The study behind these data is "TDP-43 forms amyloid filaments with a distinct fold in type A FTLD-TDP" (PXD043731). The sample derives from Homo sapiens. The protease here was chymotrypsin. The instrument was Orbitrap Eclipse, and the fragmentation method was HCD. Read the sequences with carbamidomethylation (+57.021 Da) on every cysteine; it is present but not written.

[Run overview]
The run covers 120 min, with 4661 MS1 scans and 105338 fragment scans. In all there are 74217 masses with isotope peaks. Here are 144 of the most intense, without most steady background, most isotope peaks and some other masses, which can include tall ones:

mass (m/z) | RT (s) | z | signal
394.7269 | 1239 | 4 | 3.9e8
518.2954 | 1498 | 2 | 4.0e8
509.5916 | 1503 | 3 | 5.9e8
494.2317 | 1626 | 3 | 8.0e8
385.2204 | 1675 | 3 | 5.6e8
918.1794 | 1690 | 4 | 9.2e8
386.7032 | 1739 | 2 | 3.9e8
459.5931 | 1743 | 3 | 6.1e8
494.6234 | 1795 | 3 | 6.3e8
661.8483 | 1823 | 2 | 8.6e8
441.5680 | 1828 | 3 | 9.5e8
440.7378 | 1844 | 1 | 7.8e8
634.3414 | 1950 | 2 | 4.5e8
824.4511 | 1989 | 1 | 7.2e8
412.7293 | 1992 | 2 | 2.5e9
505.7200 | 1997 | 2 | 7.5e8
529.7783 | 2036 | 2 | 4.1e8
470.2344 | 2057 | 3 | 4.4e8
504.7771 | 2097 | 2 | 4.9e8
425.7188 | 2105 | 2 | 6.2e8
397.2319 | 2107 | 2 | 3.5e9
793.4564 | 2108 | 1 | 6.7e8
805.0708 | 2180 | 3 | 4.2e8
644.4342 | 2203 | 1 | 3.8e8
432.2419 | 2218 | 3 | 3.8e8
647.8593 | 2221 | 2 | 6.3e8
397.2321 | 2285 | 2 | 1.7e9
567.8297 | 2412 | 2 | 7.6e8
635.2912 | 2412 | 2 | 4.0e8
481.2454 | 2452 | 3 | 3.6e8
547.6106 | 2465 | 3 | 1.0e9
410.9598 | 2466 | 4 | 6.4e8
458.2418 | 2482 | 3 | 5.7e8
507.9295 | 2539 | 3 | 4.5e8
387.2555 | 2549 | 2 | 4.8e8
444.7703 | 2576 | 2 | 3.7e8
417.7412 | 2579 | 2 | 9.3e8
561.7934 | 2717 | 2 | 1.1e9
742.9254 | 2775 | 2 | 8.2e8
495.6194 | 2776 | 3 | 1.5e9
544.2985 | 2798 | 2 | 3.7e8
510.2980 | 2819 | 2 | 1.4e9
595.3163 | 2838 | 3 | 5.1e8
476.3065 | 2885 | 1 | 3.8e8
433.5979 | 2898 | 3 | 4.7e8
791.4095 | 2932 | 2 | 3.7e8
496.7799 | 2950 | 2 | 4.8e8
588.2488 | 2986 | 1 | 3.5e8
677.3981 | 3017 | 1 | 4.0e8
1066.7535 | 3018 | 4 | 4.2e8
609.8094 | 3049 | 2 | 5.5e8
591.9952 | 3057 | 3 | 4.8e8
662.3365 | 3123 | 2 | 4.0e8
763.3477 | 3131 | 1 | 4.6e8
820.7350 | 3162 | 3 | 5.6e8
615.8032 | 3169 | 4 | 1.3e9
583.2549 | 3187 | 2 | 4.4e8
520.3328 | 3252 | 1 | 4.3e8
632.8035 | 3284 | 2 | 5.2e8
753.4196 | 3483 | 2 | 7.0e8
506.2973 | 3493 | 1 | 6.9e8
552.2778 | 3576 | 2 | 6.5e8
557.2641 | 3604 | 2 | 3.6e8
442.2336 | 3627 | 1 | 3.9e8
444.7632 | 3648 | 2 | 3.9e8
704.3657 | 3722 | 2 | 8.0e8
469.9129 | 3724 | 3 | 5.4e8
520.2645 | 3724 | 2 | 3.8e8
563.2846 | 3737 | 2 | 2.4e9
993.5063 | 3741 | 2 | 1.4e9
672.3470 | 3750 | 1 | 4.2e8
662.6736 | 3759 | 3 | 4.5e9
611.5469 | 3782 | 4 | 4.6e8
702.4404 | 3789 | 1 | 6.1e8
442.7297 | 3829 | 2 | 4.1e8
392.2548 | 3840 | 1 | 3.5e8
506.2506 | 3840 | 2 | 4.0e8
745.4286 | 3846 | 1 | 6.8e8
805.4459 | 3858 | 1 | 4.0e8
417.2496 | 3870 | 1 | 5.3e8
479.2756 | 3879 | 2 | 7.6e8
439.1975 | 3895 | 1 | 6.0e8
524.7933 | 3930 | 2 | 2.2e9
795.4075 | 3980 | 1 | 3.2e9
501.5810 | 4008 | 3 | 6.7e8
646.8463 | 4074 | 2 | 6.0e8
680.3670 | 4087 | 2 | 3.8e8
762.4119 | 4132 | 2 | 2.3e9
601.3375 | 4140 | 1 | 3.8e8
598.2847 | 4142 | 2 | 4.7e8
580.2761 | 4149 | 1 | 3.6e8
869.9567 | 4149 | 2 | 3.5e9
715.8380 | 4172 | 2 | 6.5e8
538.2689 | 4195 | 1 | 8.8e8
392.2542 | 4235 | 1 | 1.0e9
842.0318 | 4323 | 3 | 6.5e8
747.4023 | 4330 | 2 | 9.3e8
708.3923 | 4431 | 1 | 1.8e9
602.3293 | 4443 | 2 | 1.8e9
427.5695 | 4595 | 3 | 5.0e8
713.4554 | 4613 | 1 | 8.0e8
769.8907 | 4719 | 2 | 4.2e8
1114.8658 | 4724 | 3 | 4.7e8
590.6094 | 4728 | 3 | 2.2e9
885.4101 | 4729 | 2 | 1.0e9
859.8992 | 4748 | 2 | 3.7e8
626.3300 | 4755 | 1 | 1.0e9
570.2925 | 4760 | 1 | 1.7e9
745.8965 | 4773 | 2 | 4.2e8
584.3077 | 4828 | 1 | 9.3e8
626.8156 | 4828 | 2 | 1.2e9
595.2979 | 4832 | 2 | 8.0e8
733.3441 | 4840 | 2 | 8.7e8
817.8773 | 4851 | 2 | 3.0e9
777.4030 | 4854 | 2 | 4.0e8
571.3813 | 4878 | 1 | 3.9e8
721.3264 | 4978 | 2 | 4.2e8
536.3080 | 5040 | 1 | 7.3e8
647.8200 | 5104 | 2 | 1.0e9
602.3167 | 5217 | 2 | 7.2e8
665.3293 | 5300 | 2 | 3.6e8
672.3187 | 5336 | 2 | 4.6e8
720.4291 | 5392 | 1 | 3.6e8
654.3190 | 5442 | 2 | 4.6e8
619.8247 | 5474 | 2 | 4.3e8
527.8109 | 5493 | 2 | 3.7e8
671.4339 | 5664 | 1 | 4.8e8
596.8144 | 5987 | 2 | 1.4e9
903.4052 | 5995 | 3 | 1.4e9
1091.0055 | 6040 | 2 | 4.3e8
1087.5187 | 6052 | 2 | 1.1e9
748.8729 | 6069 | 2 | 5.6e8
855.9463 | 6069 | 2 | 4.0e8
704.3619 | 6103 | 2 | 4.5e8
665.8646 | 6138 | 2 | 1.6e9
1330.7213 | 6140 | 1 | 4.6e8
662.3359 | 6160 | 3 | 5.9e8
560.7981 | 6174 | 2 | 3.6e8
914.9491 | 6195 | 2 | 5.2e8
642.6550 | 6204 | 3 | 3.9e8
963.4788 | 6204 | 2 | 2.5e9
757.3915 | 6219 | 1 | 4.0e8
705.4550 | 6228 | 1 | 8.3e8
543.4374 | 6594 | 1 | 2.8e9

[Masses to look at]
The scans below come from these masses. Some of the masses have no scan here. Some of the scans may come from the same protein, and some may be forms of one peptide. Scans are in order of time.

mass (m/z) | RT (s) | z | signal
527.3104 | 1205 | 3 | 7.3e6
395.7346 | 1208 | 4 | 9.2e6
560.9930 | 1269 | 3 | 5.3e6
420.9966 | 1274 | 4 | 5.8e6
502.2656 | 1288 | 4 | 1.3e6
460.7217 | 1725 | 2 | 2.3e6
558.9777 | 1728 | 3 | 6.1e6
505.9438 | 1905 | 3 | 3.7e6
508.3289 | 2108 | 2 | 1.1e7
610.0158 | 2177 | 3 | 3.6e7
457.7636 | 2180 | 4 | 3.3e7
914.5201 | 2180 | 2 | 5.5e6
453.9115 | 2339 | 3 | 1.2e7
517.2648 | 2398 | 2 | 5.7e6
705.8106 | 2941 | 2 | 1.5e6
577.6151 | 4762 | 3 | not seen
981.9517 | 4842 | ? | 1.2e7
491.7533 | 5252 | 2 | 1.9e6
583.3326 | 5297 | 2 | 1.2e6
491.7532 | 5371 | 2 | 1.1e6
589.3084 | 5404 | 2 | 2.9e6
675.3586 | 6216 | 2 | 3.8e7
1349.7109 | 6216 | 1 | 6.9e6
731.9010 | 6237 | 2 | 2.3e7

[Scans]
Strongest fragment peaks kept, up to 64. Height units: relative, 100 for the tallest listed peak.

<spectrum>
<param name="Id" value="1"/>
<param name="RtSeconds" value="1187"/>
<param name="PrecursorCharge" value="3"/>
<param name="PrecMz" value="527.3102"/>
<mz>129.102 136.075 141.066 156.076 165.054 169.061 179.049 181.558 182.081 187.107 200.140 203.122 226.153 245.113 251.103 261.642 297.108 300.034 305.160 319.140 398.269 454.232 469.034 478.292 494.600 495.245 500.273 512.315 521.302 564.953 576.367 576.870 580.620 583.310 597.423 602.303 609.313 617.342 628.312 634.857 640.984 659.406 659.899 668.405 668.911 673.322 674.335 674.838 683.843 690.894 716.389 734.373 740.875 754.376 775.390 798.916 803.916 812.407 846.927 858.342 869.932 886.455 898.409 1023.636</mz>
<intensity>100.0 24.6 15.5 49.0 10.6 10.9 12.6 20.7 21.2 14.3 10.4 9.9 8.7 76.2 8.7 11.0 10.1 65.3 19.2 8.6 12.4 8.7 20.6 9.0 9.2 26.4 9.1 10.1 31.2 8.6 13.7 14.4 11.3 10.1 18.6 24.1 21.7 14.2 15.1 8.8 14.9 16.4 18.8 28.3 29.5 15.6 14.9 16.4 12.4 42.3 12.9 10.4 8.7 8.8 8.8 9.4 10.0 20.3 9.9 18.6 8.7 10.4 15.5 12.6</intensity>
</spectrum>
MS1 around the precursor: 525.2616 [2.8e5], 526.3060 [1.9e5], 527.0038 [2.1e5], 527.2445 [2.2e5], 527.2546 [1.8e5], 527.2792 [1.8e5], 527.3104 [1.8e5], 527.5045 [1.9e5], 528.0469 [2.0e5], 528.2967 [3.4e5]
Proposed sequence: AKIRKPTLDKPSPE, near certain
Fragment matches: 200.140 -> b2; 245.113 -> y2; 398.269 -> b7^2; 512.315 -> b9^2; 521.302 -> precursor-H2O^3; 576.367 -> b10^2; 576.870 -> b10^2 isotope; 597.423 -> b5; 659.406 -> b12-H2O^2; 659.899 -> b12-NH3^2; 668.405 -> b12^2; 668.911 -> b12^2 isotope; 690.894 -> y12^2; 886.455 -> y8; 1023.636 -> b9

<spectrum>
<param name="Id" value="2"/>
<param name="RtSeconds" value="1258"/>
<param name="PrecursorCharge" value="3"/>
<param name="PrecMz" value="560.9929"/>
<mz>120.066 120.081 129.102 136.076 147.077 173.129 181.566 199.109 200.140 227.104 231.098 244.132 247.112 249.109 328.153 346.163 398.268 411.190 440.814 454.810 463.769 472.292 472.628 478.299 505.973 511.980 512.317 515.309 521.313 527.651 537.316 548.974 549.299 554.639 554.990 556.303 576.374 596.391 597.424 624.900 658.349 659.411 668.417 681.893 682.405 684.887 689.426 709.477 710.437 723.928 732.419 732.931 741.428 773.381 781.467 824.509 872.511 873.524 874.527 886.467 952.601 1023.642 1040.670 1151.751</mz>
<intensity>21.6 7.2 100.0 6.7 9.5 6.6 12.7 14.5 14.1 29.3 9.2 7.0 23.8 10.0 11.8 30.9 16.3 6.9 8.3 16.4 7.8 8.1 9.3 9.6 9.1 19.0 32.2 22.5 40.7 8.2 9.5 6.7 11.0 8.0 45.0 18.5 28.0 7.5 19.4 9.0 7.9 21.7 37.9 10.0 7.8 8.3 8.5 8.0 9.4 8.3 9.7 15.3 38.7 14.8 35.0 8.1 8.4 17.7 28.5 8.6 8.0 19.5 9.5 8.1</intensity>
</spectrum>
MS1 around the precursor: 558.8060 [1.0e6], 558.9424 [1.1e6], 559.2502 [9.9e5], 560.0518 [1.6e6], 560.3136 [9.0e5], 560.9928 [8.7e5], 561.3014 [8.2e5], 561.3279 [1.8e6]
Compared with scan 1, the neutral mass is about 101.05 Da heavier. Recurring here: that scan's b2, b5, b7^2, b9, b10^2 and b12^2. Shifted by that mass, divided by the ion's charge: scan 1's y2 to 346.163 (y3 here), y12^2 to 741.428 (y13^2 here).
Proposed sequence: AKIRKPTLDKPSPET, near certain
Fragment matches: 120.066 -> y1; 199.109 -> int. PT; 200.140 -> b2; 227.104 -> int. PE; 231.098 -> y2-H2O; 244.132 -> int. DK; 249.109 -> y2; 328.153 -> y3-H2O; 346.163 -> y3; 398.268 -> b7^2; 411.190 -> int. PSPE; 454.810 -> b8^2; 537.316 -> y14^3; 554.990 -> precursor-H2O^3; 576.374 -> b10^2; 597.424 -> b5; 624.900 -> b11^2; 658.349 -> y6; 659.411 -> b12-H2O^2; 668.417 -> b12^2; 684.887 -> y12^2; 732.419 -> y13-H2O^2; 741.428 -> y13^2; 773.381 -> y7; 781.467 -> b14^2; 886.467 -> y8; 1023.642 -> b9; 1151.751 -> b10

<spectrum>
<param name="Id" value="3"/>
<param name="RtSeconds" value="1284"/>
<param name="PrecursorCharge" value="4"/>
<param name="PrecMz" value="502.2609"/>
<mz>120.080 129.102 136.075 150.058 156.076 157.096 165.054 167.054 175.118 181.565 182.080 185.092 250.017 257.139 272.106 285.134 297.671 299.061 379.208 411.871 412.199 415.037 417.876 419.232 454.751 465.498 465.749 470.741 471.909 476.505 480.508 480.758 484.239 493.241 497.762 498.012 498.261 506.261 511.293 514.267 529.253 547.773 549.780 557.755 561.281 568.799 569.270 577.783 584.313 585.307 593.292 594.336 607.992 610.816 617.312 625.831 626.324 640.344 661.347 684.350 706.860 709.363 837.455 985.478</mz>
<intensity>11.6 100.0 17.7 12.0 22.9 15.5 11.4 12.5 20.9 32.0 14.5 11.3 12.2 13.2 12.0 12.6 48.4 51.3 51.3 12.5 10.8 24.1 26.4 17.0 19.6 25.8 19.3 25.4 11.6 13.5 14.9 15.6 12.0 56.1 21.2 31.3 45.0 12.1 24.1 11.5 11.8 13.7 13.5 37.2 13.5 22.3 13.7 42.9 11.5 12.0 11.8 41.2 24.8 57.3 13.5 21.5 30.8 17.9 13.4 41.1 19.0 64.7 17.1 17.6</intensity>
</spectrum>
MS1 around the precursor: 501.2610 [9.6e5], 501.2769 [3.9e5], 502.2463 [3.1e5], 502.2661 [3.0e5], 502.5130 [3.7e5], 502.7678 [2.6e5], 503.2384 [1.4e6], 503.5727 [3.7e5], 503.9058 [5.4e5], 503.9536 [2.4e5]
Proposed sequence: SPKRDTANDLAKDSKGRF, very likely
Fragment matches: 120.080 -> imm F; 157.096 -> b3^2; 185.092 -> b2; 297.671 -> y5^2; 379.208 -> y3; 419.232 -> y7^2; 454.751 -> y8^2; 480.508 -> y17^4; 480.758 -> y17^4 isotope; 484.239 -> b9-H2O^2; 493.241 -> b9^2; 497.762 -> precursor-H2O^4; 498.012 -> precursor-NH3^4; 498.261 -> precursor-NH3^4 isotope; 511.293 -> y9^2; 549.780 -> b10^2; 568.799 -> y10^2; 584.313 -> b5; 585.307 -> b11^2; 594.336 -> y5; 607.992 -> y16^3; 617.312 -> y11-NH3^2; 625.831 -> y11^2; 640.344 -> y17^3; 661.347 -> y12^2; 706.860 -> b13^2; 709.363 -> y6; 837.455 -> y7; 985.478 -> b9

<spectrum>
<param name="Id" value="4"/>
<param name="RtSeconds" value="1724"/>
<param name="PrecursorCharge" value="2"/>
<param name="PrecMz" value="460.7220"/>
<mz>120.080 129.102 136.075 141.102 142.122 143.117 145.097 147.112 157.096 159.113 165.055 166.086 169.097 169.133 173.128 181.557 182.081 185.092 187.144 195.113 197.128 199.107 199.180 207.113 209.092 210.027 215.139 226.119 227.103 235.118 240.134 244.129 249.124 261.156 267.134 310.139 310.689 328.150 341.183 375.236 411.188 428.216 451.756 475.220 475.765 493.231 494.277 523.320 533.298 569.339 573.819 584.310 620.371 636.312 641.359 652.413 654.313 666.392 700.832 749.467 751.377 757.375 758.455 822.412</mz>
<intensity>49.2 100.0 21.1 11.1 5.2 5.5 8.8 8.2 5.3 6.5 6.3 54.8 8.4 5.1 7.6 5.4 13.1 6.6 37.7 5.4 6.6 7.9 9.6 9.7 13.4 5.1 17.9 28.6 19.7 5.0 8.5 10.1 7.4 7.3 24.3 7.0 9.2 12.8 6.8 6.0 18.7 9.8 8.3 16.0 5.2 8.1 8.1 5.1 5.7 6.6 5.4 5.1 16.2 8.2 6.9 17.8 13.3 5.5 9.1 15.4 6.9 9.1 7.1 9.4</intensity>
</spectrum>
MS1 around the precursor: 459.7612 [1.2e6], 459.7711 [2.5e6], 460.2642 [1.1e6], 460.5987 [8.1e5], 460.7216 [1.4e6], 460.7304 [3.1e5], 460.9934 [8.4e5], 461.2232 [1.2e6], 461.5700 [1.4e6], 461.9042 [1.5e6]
Proposed sequence: DKPSPETF, near certain
Fragment matches: 120.080 -> imm F; 166.086 -> y1; 226.119 -> b2-H2O; 227.103 -> b2-NH3; 244.129 -> b2; 249.124 -> y2-H2O; 267.134 -> y2; 310.139 -> int. PET-H2O; 328.150 -> int. PET; 341.183 -> b3; 411.188 -> b4-NH3; 428.216 -> b4; 475.220 -> y4-H2O; 493.231 -> y4; 654.313 -> b6

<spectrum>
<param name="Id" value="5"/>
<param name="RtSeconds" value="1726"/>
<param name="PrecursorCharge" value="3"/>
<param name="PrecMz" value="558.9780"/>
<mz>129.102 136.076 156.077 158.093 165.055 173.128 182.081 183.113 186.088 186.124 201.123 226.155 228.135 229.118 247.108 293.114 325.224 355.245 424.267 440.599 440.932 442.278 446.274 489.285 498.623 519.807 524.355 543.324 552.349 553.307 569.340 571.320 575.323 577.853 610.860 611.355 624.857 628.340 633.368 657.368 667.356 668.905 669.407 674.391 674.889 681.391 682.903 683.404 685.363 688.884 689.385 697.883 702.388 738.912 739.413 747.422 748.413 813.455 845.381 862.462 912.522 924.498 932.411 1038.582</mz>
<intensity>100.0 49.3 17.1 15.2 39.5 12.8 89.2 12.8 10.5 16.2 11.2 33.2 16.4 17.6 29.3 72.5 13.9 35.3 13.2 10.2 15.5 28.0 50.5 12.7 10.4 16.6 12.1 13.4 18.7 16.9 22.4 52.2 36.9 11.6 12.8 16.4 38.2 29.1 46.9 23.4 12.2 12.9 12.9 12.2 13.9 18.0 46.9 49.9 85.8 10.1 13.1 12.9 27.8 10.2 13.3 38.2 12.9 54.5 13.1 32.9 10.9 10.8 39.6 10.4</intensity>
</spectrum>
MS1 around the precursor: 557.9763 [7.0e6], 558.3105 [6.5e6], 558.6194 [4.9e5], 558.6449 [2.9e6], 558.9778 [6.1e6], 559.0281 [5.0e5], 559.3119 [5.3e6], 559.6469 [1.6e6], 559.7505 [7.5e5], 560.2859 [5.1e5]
Proposed sequence: RVVSEGGKPKVQVEY, near certain
Fragment matches: 136.076 -> imm Y; 182.081 -> y1; 186.124 -> int. GK; 201.123 -> int. VE-CO; 226.155 -> int. KP; 228.135 -> int. VQ; 229.118 -> int. VE; 293.114 -> y2-H2O; 325.224 -> int. PKV; 355.245 -> b3; 424.267 -> b4-H2O; 442.278 -> b4; 519.807 -> b10^2; 543.324 -> a5; 552.349 -> int. PKVQV; 553.307 -> precursor-NH3^3; 569.340 -> b11^2; 571.320 -> b5; 624.857 -> b12-NH3^2; 628.340 -> b6; 633.368 -> b12^2; 657.368 -> a7; 667.356 -> b7-H2O; 674.391 -> b13-NH3^2; 674.889 -> b13-NH3^2 isotope; 681.391 -> int. PKVQVE; 682.903 -> b13^2; 683.404 -> b13^2 isotope; 685.363 -> b7; 738.912 -> b14-NH3^2; 739.413 -> b14-NH3^2 isotope; 747.422 -> b14^2; 813.455 -> b8; 862.462 -> y7

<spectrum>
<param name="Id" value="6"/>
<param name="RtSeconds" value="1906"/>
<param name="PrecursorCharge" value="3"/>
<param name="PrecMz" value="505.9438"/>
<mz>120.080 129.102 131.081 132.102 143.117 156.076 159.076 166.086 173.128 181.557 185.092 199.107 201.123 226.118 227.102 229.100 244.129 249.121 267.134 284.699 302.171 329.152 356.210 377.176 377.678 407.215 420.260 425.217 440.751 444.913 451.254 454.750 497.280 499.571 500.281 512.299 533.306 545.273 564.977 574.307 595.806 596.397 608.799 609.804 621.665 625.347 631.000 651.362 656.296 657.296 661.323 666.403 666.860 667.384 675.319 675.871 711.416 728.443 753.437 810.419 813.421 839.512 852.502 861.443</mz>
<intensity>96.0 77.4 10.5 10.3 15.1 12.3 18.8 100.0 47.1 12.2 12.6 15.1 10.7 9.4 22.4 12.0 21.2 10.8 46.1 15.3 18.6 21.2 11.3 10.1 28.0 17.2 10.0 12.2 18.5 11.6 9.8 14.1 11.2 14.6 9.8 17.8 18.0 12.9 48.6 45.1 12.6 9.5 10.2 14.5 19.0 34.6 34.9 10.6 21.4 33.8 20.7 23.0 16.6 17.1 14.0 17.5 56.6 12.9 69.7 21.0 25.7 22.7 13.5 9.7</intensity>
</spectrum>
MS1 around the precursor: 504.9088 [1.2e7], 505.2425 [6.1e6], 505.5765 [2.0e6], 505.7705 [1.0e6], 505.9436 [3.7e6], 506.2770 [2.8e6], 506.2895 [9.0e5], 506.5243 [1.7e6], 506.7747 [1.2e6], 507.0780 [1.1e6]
Compared with scan 4, the neutral mass is about 595.38 Da heavier. Recurring here: that scan's y1 and y2. Shifted by that mass: that scan's b2 to 839.512 (b7 here).
Proposed sequence: RKPTLDKPSPETF, near certain
Fragment matches: 120.080 -> imm F; 166.086 -> y1; 249.121 -> y2-H2O; 267.134 -> y2; 356.210 -> b6^2; 420.260 -> b7^2; 512.299 -> b9^2; 625.347 -> b11^2; 666.860 -> b12-H2O^2; 675.871 -> b12^2; 711.416 -> b6; 839.512 -> b7

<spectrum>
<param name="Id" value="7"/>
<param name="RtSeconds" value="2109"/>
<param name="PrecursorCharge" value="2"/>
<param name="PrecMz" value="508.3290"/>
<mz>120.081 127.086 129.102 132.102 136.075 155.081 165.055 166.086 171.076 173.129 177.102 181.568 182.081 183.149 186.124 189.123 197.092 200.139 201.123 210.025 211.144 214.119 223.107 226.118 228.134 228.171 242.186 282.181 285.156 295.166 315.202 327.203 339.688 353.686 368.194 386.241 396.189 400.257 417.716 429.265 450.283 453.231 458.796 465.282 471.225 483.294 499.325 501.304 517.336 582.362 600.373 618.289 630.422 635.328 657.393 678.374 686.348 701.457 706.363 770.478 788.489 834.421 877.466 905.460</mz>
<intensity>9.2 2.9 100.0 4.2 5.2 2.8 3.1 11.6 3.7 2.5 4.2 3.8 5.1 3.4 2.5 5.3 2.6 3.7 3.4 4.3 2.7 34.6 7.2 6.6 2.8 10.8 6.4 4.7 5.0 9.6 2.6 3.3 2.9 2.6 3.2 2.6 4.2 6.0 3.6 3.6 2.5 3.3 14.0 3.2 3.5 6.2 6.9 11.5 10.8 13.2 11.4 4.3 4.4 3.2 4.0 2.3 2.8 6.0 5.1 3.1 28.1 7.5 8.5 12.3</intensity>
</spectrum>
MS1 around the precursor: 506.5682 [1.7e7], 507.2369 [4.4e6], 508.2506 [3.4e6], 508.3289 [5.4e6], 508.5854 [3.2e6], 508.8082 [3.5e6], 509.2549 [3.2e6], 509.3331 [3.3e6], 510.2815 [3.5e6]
Proposed sequence: VKSAIKTVGL, very likely
Fragment matches: 132.102 -> y1; 189.123 -> y2; 211.144 -> b2-NH3; 228.171 -> b2; 315.202 -> b3; 386.241 -> b4; 400.257 -> int. KSAI; 450.283 -> y9-NH3^2; 458.796 -> y9^2; 499.325 -> b5; 517.336 -> y5; 630.422 -> y6; 701.457 -> y7; 770.478 -> y8-H2O; 788.489 -> y8

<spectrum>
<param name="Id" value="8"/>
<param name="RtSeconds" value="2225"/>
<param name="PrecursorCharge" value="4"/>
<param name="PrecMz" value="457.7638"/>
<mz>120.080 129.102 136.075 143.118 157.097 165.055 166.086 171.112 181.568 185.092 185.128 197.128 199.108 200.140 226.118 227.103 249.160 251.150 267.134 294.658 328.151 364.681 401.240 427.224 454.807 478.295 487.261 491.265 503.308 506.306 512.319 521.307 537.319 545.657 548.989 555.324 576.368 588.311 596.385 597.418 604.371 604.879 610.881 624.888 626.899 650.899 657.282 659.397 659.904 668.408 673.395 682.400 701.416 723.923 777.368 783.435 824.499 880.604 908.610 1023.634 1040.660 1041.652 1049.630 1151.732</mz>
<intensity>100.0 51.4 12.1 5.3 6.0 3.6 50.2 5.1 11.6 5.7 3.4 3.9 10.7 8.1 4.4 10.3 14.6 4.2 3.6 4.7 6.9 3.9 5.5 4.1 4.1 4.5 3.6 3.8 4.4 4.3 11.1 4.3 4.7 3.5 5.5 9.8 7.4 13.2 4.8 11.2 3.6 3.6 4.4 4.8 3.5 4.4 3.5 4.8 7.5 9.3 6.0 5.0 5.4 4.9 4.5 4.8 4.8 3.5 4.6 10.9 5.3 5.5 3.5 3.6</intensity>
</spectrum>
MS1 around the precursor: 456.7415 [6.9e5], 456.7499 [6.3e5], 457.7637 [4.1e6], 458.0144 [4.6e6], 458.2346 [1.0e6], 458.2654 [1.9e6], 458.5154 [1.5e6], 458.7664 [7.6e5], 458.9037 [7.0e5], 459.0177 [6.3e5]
Against scan 2, this peptide measures about 147.07 Da heavier. Recurring here: scan 2's b2, b5, b8^2, b9, b10, b10^2, b11^2 and b12^2. Shifted by that mass: that scan's y1 to 267.134 (y2 here).
Proposed sequence: AKIRKPTLDKPSPETF, near certain
Fragment matches: 120.080 -> imm F; 157.097 -> int. PS-CO; 166.086 -> y1; 171.112 -> int. PT-CO; 185.092 -> int. PS; 199.108 -> int. PT; 200.140 -> b2; 227.103 -> int. PE; 267.134 -> y2; 328.151 -> int. PET; 454.807 -> b8^2; 478.295 -> b13^3; 503.308 -> b9-H2O^2; 512.319 -> b9^2; 521.307 -> b14^3; 576.368 -> b10^2; 597.418 -> b5; 624.888 -> b11^2; 659.397 -> b12-H2O^2; 659.904 -> b12-NH3^2; 668.408 -> b12^2; 880.604 -> a8; 908.610 -> b8; 1023.634 -> b9; 1151.732 -> b10

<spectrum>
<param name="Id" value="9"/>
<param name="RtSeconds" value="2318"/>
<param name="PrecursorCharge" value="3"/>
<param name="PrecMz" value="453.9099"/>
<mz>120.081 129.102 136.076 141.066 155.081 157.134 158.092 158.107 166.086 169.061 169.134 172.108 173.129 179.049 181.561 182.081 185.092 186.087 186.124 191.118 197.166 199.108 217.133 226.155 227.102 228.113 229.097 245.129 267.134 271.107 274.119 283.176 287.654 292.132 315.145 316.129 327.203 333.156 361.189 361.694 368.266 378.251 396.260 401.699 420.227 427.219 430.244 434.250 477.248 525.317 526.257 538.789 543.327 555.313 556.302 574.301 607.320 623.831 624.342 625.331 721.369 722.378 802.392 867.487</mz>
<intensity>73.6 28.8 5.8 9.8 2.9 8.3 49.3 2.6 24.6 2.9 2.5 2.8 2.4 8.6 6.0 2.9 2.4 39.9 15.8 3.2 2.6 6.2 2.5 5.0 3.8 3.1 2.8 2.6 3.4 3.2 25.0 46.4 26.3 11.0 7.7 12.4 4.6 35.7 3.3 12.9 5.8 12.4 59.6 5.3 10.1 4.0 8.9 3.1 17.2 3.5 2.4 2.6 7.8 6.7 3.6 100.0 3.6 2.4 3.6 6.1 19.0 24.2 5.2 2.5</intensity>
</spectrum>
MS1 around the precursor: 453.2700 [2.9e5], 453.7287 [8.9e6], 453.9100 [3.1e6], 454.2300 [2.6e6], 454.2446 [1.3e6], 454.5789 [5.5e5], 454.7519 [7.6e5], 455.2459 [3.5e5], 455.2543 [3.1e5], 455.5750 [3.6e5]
Against scan 6, the neutral mass is about 156.10 Da lighter. The peaks in common include scan 6's y1 and y2. Shifted by that mass, divided by the ion's charge: scan 6's b6 to 555.313 (b5 here), b9^2 to 434.250 (b8^2 here).
Proposed sequence: KPTLDKPSPETF, very likely
Fragment matches: 120.081 -> imm F; 166.086 -> y1; 226.155 -> b2; 267.134 -> y2; 327.203 -> b3; 434.250 -> b8^2; 538.789 -> b10-NH3^2; 555.313 -> b5; 867.487 -> b8

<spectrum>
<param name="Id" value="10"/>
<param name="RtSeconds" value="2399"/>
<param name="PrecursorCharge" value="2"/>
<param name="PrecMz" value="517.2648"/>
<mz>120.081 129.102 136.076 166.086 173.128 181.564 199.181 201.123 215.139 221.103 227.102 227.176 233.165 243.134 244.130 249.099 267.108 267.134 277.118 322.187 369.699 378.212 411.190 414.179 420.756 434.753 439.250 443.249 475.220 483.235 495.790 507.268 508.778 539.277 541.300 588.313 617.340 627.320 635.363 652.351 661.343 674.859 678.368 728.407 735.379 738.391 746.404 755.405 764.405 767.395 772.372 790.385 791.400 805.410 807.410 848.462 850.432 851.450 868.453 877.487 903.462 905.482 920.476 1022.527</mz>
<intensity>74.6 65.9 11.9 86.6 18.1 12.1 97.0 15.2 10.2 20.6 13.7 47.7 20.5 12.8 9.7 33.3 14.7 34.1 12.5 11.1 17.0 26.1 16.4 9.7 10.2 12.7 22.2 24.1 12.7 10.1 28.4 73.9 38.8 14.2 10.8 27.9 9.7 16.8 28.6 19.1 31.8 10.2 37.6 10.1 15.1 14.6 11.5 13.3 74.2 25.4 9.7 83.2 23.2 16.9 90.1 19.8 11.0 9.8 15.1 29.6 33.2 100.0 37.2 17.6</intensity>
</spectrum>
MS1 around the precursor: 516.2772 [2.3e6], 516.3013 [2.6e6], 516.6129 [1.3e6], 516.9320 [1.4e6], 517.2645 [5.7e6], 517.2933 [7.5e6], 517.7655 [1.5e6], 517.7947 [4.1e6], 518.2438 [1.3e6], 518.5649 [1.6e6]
Relative to scan 4, this peptide measures about 113.09 Da heavier. Recurring here: that scan's y1 and y2. Shifted by that mass: scan 4's b4 to 541.300 (b5 here), b6 to 767.395 (b7 here).
Proposed sequence: LDKPSPETF, very likely
Fragment matches: 120.081 -> imm F; 166.086 -> y1; 201.123 -> a2; 267.134 -> y2; 475.220 -> y4-H2O; 541.300 -> b5; 767.395 -> b7; 805.410 -> y7; 850.432 -> b8-H2O

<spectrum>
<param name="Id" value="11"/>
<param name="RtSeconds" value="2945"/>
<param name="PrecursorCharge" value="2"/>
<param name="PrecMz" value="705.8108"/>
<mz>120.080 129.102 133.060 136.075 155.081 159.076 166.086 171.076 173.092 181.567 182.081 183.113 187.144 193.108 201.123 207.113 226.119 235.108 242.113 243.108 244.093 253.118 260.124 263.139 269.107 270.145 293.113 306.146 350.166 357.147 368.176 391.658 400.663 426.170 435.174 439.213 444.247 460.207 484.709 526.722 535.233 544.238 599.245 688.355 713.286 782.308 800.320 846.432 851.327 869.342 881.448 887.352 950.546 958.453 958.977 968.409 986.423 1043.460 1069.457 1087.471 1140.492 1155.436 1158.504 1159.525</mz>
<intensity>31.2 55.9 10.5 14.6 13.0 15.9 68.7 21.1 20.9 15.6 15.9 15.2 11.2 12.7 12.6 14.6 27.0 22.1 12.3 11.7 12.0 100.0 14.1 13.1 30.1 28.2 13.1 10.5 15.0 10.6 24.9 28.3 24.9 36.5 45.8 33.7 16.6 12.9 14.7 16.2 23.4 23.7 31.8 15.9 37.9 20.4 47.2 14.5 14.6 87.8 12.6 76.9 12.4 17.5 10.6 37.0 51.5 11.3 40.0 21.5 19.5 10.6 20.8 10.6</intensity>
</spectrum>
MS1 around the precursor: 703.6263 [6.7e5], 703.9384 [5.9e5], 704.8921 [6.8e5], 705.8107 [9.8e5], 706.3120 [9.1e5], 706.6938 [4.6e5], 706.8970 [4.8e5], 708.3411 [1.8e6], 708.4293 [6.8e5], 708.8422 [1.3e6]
Proposed sequence: HMVACNSSVTASF, near certain
Fragment matches: 120.080 -> imm F; 155.081 -> int. TA-H2O; 159.076 -> int. AS; 166.086 -> y1; 173.092 -> int. TA; 183.113 -> int. VT-H2O; 201.123 -> int. VT; 235.108 -> y2-H2O; 242.113 -> int. TAS-H2O; 253.118 -> y2; 260.124 -> int. TAS; 269.107 -> b2; 306.146 -> y3-H2O; 350.166 -> b3-H2O; 357.147 -> b6^2; 368.176 -> b3; 391.658 -> b7-H2O^2; 400.663 -> b7^2; 435.174 -> b8-H2O^2; 439.213 -> b4; 484.709 -> b9-H2O^2; 535.233 -> b10-H2O^2; 544.238 -> b10^2; 599.245 -> b5; 713.286 -> b6; 782.308 -> b7-H2O; 800.320 -> b7; 869.342 -> b8-H2O; 887.352 -> b8; 968.409 -> b9-H2O; 986.423 -> b9; 1069.457 -> b10-H2O; 1087.471 -> b10; 1140.492 -> b11-H2O; 1158.504 -> b11

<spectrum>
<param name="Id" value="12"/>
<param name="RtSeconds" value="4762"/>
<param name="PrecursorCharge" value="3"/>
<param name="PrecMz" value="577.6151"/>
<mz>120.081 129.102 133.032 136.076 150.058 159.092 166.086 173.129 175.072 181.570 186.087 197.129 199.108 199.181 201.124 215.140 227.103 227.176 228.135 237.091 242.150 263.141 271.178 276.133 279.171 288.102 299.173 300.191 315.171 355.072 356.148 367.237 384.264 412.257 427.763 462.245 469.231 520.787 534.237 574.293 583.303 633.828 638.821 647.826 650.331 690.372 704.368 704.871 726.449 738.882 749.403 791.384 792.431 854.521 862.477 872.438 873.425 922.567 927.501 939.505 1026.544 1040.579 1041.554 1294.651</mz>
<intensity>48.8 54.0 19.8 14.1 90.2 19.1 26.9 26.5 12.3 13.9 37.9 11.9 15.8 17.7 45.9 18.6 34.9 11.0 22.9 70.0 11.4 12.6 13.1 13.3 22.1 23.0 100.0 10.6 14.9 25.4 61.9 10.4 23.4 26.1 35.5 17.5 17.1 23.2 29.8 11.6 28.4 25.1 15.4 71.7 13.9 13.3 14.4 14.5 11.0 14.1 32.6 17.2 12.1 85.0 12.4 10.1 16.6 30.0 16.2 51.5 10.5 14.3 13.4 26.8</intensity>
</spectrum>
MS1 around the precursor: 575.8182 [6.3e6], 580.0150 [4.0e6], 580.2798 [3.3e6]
Proposed sequence: KGETKTFFPEEISSM, near certain
Fragment matches: 120.081 -> imm F; 150.058 -> y1; 237.091 -> y2; 315.171 -> b3; 356.148 -> int. PEE; 469.231 -> int. PEEI; 574.293 -> b10-H2O^2; 583.303 -> b10^2; 638.821 -> b11-H2O^2; 647.826 -> b11^2; 704.368 -> b12^2; 704.871 -> b12^2 isotope; 738.882 -> b13-H2O^2; 791.384 -> b14^2; 792.431 -> b7; 939.505 -> b8; 1294.651 -> b11

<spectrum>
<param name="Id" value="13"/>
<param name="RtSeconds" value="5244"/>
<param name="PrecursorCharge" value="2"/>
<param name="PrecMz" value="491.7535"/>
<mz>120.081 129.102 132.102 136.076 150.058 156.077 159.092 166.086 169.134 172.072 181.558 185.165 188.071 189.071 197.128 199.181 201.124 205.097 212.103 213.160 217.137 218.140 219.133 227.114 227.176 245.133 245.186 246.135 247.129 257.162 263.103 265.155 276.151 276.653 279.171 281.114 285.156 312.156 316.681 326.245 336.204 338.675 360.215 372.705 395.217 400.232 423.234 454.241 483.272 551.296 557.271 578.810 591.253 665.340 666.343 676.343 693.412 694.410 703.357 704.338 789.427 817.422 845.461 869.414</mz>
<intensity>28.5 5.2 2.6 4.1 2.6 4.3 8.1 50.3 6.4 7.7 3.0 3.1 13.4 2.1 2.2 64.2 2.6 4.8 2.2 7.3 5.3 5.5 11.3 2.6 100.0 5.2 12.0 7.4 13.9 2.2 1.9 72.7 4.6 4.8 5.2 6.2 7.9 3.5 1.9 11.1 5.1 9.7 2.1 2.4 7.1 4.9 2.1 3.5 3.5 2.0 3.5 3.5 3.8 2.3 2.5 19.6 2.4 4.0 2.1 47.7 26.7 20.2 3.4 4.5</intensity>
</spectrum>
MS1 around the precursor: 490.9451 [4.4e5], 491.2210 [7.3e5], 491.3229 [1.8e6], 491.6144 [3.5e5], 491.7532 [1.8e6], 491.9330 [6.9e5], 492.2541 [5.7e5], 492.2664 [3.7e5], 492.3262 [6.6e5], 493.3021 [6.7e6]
Proposed sequence: IDRDGFLF, toss-up; LDRDGFLF, toss-up
The I/L forms fit the peaks equally well.
Fragment matches, assuming the first: 120.081 -> imm F; 166.086 -> y1; 201.124 -> a2; 279.171 -> y2; 557.271 -> b5; 676.343 -> a6; 704.338 -> b6; 789.427 -> a7; 817.422 -> b7; 869.414 -> y7

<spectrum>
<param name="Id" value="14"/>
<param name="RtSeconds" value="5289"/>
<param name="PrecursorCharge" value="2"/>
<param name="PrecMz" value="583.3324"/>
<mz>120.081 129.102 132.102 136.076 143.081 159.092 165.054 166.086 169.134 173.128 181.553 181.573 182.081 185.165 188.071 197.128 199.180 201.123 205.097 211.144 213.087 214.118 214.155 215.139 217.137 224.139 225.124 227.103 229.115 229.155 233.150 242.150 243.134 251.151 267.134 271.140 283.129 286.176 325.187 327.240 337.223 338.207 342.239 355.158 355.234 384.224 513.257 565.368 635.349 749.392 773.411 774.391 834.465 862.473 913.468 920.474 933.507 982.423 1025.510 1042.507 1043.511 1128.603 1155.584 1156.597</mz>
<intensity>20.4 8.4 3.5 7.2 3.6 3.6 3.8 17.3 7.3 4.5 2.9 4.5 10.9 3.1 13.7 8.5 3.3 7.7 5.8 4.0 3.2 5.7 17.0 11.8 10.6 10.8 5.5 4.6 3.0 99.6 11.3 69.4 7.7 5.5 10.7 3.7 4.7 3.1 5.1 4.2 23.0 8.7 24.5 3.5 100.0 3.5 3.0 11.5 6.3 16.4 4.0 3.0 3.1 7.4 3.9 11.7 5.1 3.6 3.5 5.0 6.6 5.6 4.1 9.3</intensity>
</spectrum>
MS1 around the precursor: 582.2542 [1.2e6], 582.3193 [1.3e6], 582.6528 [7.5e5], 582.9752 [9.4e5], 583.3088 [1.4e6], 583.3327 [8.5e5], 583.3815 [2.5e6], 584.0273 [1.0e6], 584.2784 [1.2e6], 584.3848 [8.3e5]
Proposed sequence: LHVEGVNLATL, very likely
Fragment matches: 132.102 -> y1; 215.139 -> y2-H2O; 233.150 -> y2; 251.151 -> b2; 286.176 -> y3-H2O; 635.349 -> b6; 749.392 -> b7; 862.473 -> b8; 933.507 -> b9

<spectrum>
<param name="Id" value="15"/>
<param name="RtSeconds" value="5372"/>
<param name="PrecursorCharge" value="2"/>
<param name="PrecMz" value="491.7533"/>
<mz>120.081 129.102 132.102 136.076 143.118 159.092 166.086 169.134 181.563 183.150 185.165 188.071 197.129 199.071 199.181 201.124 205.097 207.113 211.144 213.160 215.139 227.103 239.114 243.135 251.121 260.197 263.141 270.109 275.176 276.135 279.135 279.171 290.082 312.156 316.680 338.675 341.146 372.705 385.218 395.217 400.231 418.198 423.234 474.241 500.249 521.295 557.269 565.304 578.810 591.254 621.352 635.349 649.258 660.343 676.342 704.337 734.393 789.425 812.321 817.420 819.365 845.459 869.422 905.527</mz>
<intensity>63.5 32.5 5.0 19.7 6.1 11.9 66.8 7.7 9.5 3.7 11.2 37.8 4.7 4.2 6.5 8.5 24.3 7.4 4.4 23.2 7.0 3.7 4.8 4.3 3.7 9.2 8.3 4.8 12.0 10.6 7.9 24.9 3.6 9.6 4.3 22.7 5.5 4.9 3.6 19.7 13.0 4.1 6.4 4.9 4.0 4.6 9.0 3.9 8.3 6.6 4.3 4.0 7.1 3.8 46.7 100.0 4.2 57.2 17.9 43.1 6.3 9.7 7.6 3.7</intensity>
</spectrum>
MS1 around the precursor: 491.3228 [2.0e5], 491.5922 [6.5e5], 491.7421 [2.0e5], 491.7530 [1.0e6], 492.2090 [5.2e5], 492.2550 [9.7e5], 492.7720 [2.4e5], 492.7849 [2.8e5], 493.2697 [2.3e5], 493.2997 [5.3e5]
Proposed sequence: IDRDGFLF, toss-up; LDRDGFLF, toss-up
The I/L forms fit the peaks equally well.
Fragment matches, assuming the first: 120.081 -> imm F; 166.086 -> y1; 201.124 -> a2; 279.135 -> b5^2; 279.171 -> y2; 385.218 -> b3; 500.249 -> b4; 557.269 -> b5; 676.342 -> a6; 704.337 -> b6; 789.425 -> a7; 817.420 -> b7; 869.422 -> y7

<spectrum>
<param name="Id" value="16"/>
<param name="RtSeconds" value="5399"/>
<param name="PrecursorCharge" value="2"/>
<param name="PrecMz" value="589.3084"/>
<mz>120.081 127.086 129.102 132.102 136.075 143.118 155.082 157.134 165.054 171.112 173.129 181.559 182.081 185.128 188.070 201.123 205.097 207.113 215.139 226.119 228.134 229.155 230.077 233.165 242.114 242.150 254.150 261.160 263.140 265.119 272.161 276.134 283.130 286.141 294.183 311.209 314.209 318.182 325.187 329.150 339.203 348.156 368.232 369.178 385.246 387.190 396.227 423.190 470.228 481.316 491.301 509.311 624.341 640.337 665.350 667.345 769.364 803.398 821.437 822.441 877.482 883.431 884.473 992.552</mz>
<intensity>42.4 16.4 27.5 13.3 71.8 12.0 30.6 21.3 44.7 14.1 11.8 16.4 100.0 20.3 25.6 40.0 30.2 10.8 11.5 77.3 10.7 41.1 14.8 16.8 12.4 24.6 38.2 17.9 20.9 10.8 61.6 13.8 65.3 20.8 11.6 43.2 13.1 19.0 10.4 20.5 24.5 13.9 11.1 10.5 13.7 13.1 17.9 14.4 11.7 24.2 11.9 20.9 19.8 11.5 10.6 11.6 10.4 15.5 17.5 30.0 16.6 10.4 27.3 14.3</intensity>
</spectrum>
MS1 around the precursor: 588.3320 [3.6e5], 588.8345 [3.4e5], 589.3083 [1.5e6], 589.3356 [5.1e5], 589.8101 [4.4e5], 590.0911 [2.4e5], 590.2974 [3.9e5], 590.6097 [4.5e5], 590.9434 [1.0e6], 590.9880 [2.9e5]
Proposed sequence: GPAIGIDLGTTY, near certain
Fragment matches: 127.086 -> a2; 136.075 -> imm Y; 155.082 -> b2; 182.081 -> y1; 226.119 -> b3; 242.150 -> int. AIG; 254.150 -> int. LGT-H2O; 265.119 -> y2-H2O; 272.161 -> int. LGT; 283.130 -> y2; 286.141 -> int. GID; 311.209 -> a4; 339.203 -> b4; 368.232 -> a5; 387.190 -> int. DLGT; 396.227 -> b5; 423.190 -> y4-H2O; 481.316 -> a6; 491.301 -> b6-H2O; 509.311 -> b6; 624.341 -> b7; 877.482 -> b10-H2O

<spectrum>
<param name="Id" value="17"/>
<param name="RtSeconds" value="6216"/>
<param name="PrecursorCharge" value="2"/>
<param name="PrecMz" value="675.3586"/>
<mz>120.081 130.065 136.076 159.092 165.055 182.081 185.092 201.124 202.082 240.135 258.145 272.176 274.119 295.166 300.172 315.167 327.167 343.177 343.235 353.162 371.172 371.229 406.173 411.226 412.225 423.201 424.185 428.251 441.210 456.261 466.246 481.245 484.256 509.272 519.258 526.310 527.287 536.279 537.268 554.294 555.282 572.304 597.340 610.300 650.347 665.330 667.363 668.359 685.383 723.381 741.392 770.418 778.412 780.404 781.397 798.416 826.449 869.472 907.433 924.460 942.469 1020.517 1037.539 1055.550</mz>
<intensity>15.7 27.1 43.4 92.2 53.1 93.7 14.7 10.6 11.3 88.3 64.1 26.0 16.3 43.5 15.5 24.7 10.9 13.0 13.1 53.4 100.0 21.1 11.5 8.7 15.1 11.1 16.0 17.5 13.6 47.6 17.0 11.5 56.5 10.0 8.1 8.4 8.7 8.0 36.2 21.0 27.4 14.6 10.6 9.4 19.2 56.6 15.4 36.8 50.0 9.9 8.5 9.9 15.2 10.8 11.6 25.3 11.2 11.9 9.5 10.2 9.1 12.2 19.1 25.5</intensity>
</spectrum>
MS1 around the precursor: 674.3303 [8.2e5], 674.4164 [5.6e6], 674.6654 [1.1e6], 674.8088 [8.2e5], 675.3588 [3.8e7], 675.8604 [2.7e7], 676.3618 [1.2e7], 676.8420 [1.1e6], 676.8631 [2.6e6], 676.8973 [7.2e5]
Proposed sequence: GSIISNLPSWIY, near certain
Fragment matches: 136.076 -> imm Y; 159.092 -> imm W; 182.081 -> y1; 185.092 -> int. PS; 201.124 -> int. SI; 202.082 -> int. SN; 240.135 -> b3-H2O; 258.145 -> b3; 272.176 -> int. WI-CO; 274.119 -> int. SW; 295.166 -> y2; 300.172 -> int. WI; 315.167 -> int. ISN; 343.235 -> a4; 353.162 -> int. PSW-H2O; 371.172 -> int. PSW; 371.229 -> b4; 428.251 -> int. IISN; 481.245 -> y3; 484.256 -> int. LPSW; 554.294 -> b6-H2O; 555.282 -> b6-NH3; 572.304 -> b6; 665.330 -> y5; 668.359 -> b7-NH3; 685.383 -> b7; 778.412 -> y6; 869.472 -> b9; 1037.539 -> b10-H2O; 1055.550 -> b10

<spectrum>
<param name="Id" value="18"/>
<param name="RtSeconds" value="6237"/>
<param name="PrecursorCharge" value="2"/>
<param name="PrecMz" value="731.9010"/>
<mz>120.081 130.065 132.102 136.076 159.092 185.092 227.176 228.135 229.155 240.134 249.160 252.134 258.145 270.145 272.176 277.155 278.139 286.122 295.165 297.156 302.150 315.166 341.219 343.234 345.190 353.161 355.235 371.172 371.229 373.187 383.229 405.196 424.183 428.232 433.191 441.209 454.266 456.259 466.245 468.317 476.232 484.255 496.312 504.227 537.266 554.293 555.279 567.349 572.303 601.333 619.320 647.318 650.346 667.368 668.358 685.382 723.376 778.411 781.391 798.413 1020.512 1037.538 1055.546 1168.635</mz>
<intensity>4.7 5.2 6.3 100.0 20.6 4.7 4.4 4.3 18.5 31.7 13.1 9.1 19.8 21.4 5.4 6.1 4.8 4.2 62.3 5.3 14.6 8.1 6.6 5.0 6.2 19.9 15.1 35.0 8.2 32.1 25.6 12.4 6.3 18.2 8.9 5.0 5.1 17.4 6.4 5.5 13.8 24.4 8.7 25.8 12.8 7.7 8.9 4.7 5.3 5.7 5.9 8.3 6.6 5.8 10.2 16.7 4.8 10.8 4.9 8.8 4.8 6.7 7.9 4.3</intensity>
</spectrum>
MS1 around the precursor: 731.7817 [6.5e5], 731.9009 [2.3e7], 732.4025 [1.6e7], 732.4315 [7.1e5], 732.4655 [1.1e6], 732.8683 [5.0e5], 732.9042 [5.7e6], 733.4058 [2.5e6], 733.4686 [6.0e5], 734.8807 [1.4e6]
Against scan 17, this peptide measures about 113.08 Da heavier. Recurring here: that scan's b3, b4, b6, b7 and b10. Moved by the same mass: that scan's y1 to 295.165 (y2 here), y5 to 778.411 (y6 here).
Proposed sequence: GSIISNLPSWIYL, near certain
Fragment matches: 132.102 -> y1; 136.076 -> imm Y; 159.092 -> imm W; 185.092 -> int. PS; 227.176 -> int. II; 228.135 -> int. NL; 240.134 -> b3-H2O; 258.145 -> b3; 277.155 -> y2-H2O; 295.165 -> y2; 297.156 -> int. ISN-H2O; 315.166 -> int. ISN; 343.234 -> a4; 353.161 -> int. PSW-H2O; 371.172 -> int. PSW; 371.229 -> b4; 484.255 -> int. LPSW; 554.293 -> b6-H2O; 555.279 -> b6-NH3; 572.303 -> b6; 647.318 -> int. PSWIY; 668.358 -> b7-NH3; 685.382 -> b7; 778.411 -> y6; 1037.538 -> b10-H2O; 1055.546 -> b10; 1168.635 -> b11

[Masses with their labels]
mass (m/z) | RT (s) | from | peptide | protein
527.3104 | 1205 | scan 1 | AKIRKPTLDKPSPE | HSD17B12
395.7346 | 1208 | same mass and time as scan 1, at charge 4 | AKIRKPTLDKPSPE | HSD17B12
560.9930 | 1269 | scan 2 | AKIRKPTLDKPSPET | HSD17B12
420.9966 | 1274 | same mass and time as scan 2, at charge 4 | AKIRKPTLDKPSPET | HSD17B12
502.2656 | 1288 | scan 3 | SPKRDTANDLAKDSKGRF | KCTD16
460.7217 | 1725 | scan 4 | DKPSPETF | HSD17B12
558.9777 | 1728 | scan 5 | RVVSEGGKPKVQVEY | HSPA2
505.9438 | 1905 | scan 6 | RKPTLDKPSPETF | HSD17B12
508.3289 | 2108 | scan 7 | VKSAIKTVGL | HSD17B12
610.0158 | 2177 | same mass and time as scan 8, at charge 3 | AKIRKPTLDKPSPETF | HSD17B12
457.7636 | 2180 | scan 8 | AKIRKPTLDKPSPETF | HSD17B12
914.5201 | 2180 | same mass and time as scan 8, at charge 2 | AKIRKPTLDKPSPETF | HSD17B12
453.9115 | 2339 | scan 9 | KPTLDKPSPETF | HSD17B12
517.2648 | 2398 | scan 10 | LDKPSPETF | HSD17B12
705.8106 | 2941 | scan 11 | HMVACNSSVTASF | KCTD16
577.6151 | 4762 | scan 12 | KGETKTFFPEEISSM | HSPA2
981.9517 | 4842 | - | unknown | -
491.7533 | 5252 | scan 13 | IDRDGFLF (I or L uncertain) | KCTD16 (or a close relative)
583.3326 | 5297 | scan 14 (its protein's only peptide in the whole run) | LHVEGVNLATL | PDXDC1 (or a close relative) (rests on one peptide)
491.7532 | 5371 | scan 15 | IDRDGFLF (I or L uncertain) | KCTD16 (or a close relative)
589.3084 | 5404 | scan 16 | GPAIGIDLGTTY | HSPA2
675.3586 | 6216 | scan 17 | GSIISNLPSWIY | HSD17B12
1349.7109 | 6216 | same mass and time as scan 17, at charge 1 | GSIISNLPSWIY | HSD17B12
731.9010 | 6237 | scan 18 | GSIISNLPSWIYL | HSD17B12

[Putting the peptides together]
- Scans 1, 2, 4, 6, 7, 8, 9, 10, 17 and 18: 10 peptides of Very-long-chain 3-oxoacyl-CoA reductase (HSD17B12, Q53GQ0). These scans cover residues 240-265 and 279-291 of its 312 residues.
- Scans 3, 11, 13 and 15: 3 peptides of BTB/POZ domain-containing protein KCTD16 (KCTD16, Q68DU8). These scans cover residues 56-73, 75-82 and 246-258 of its 428 residues. 1 of the peptides could also come from a close relative.
- Scans 5, 12 and 16: 3 peptides of Heat shock-related 70 kDa protein 2 (HSPA2, P54652). These scans cover residues 5-16 and 94-123 of its 639 residues.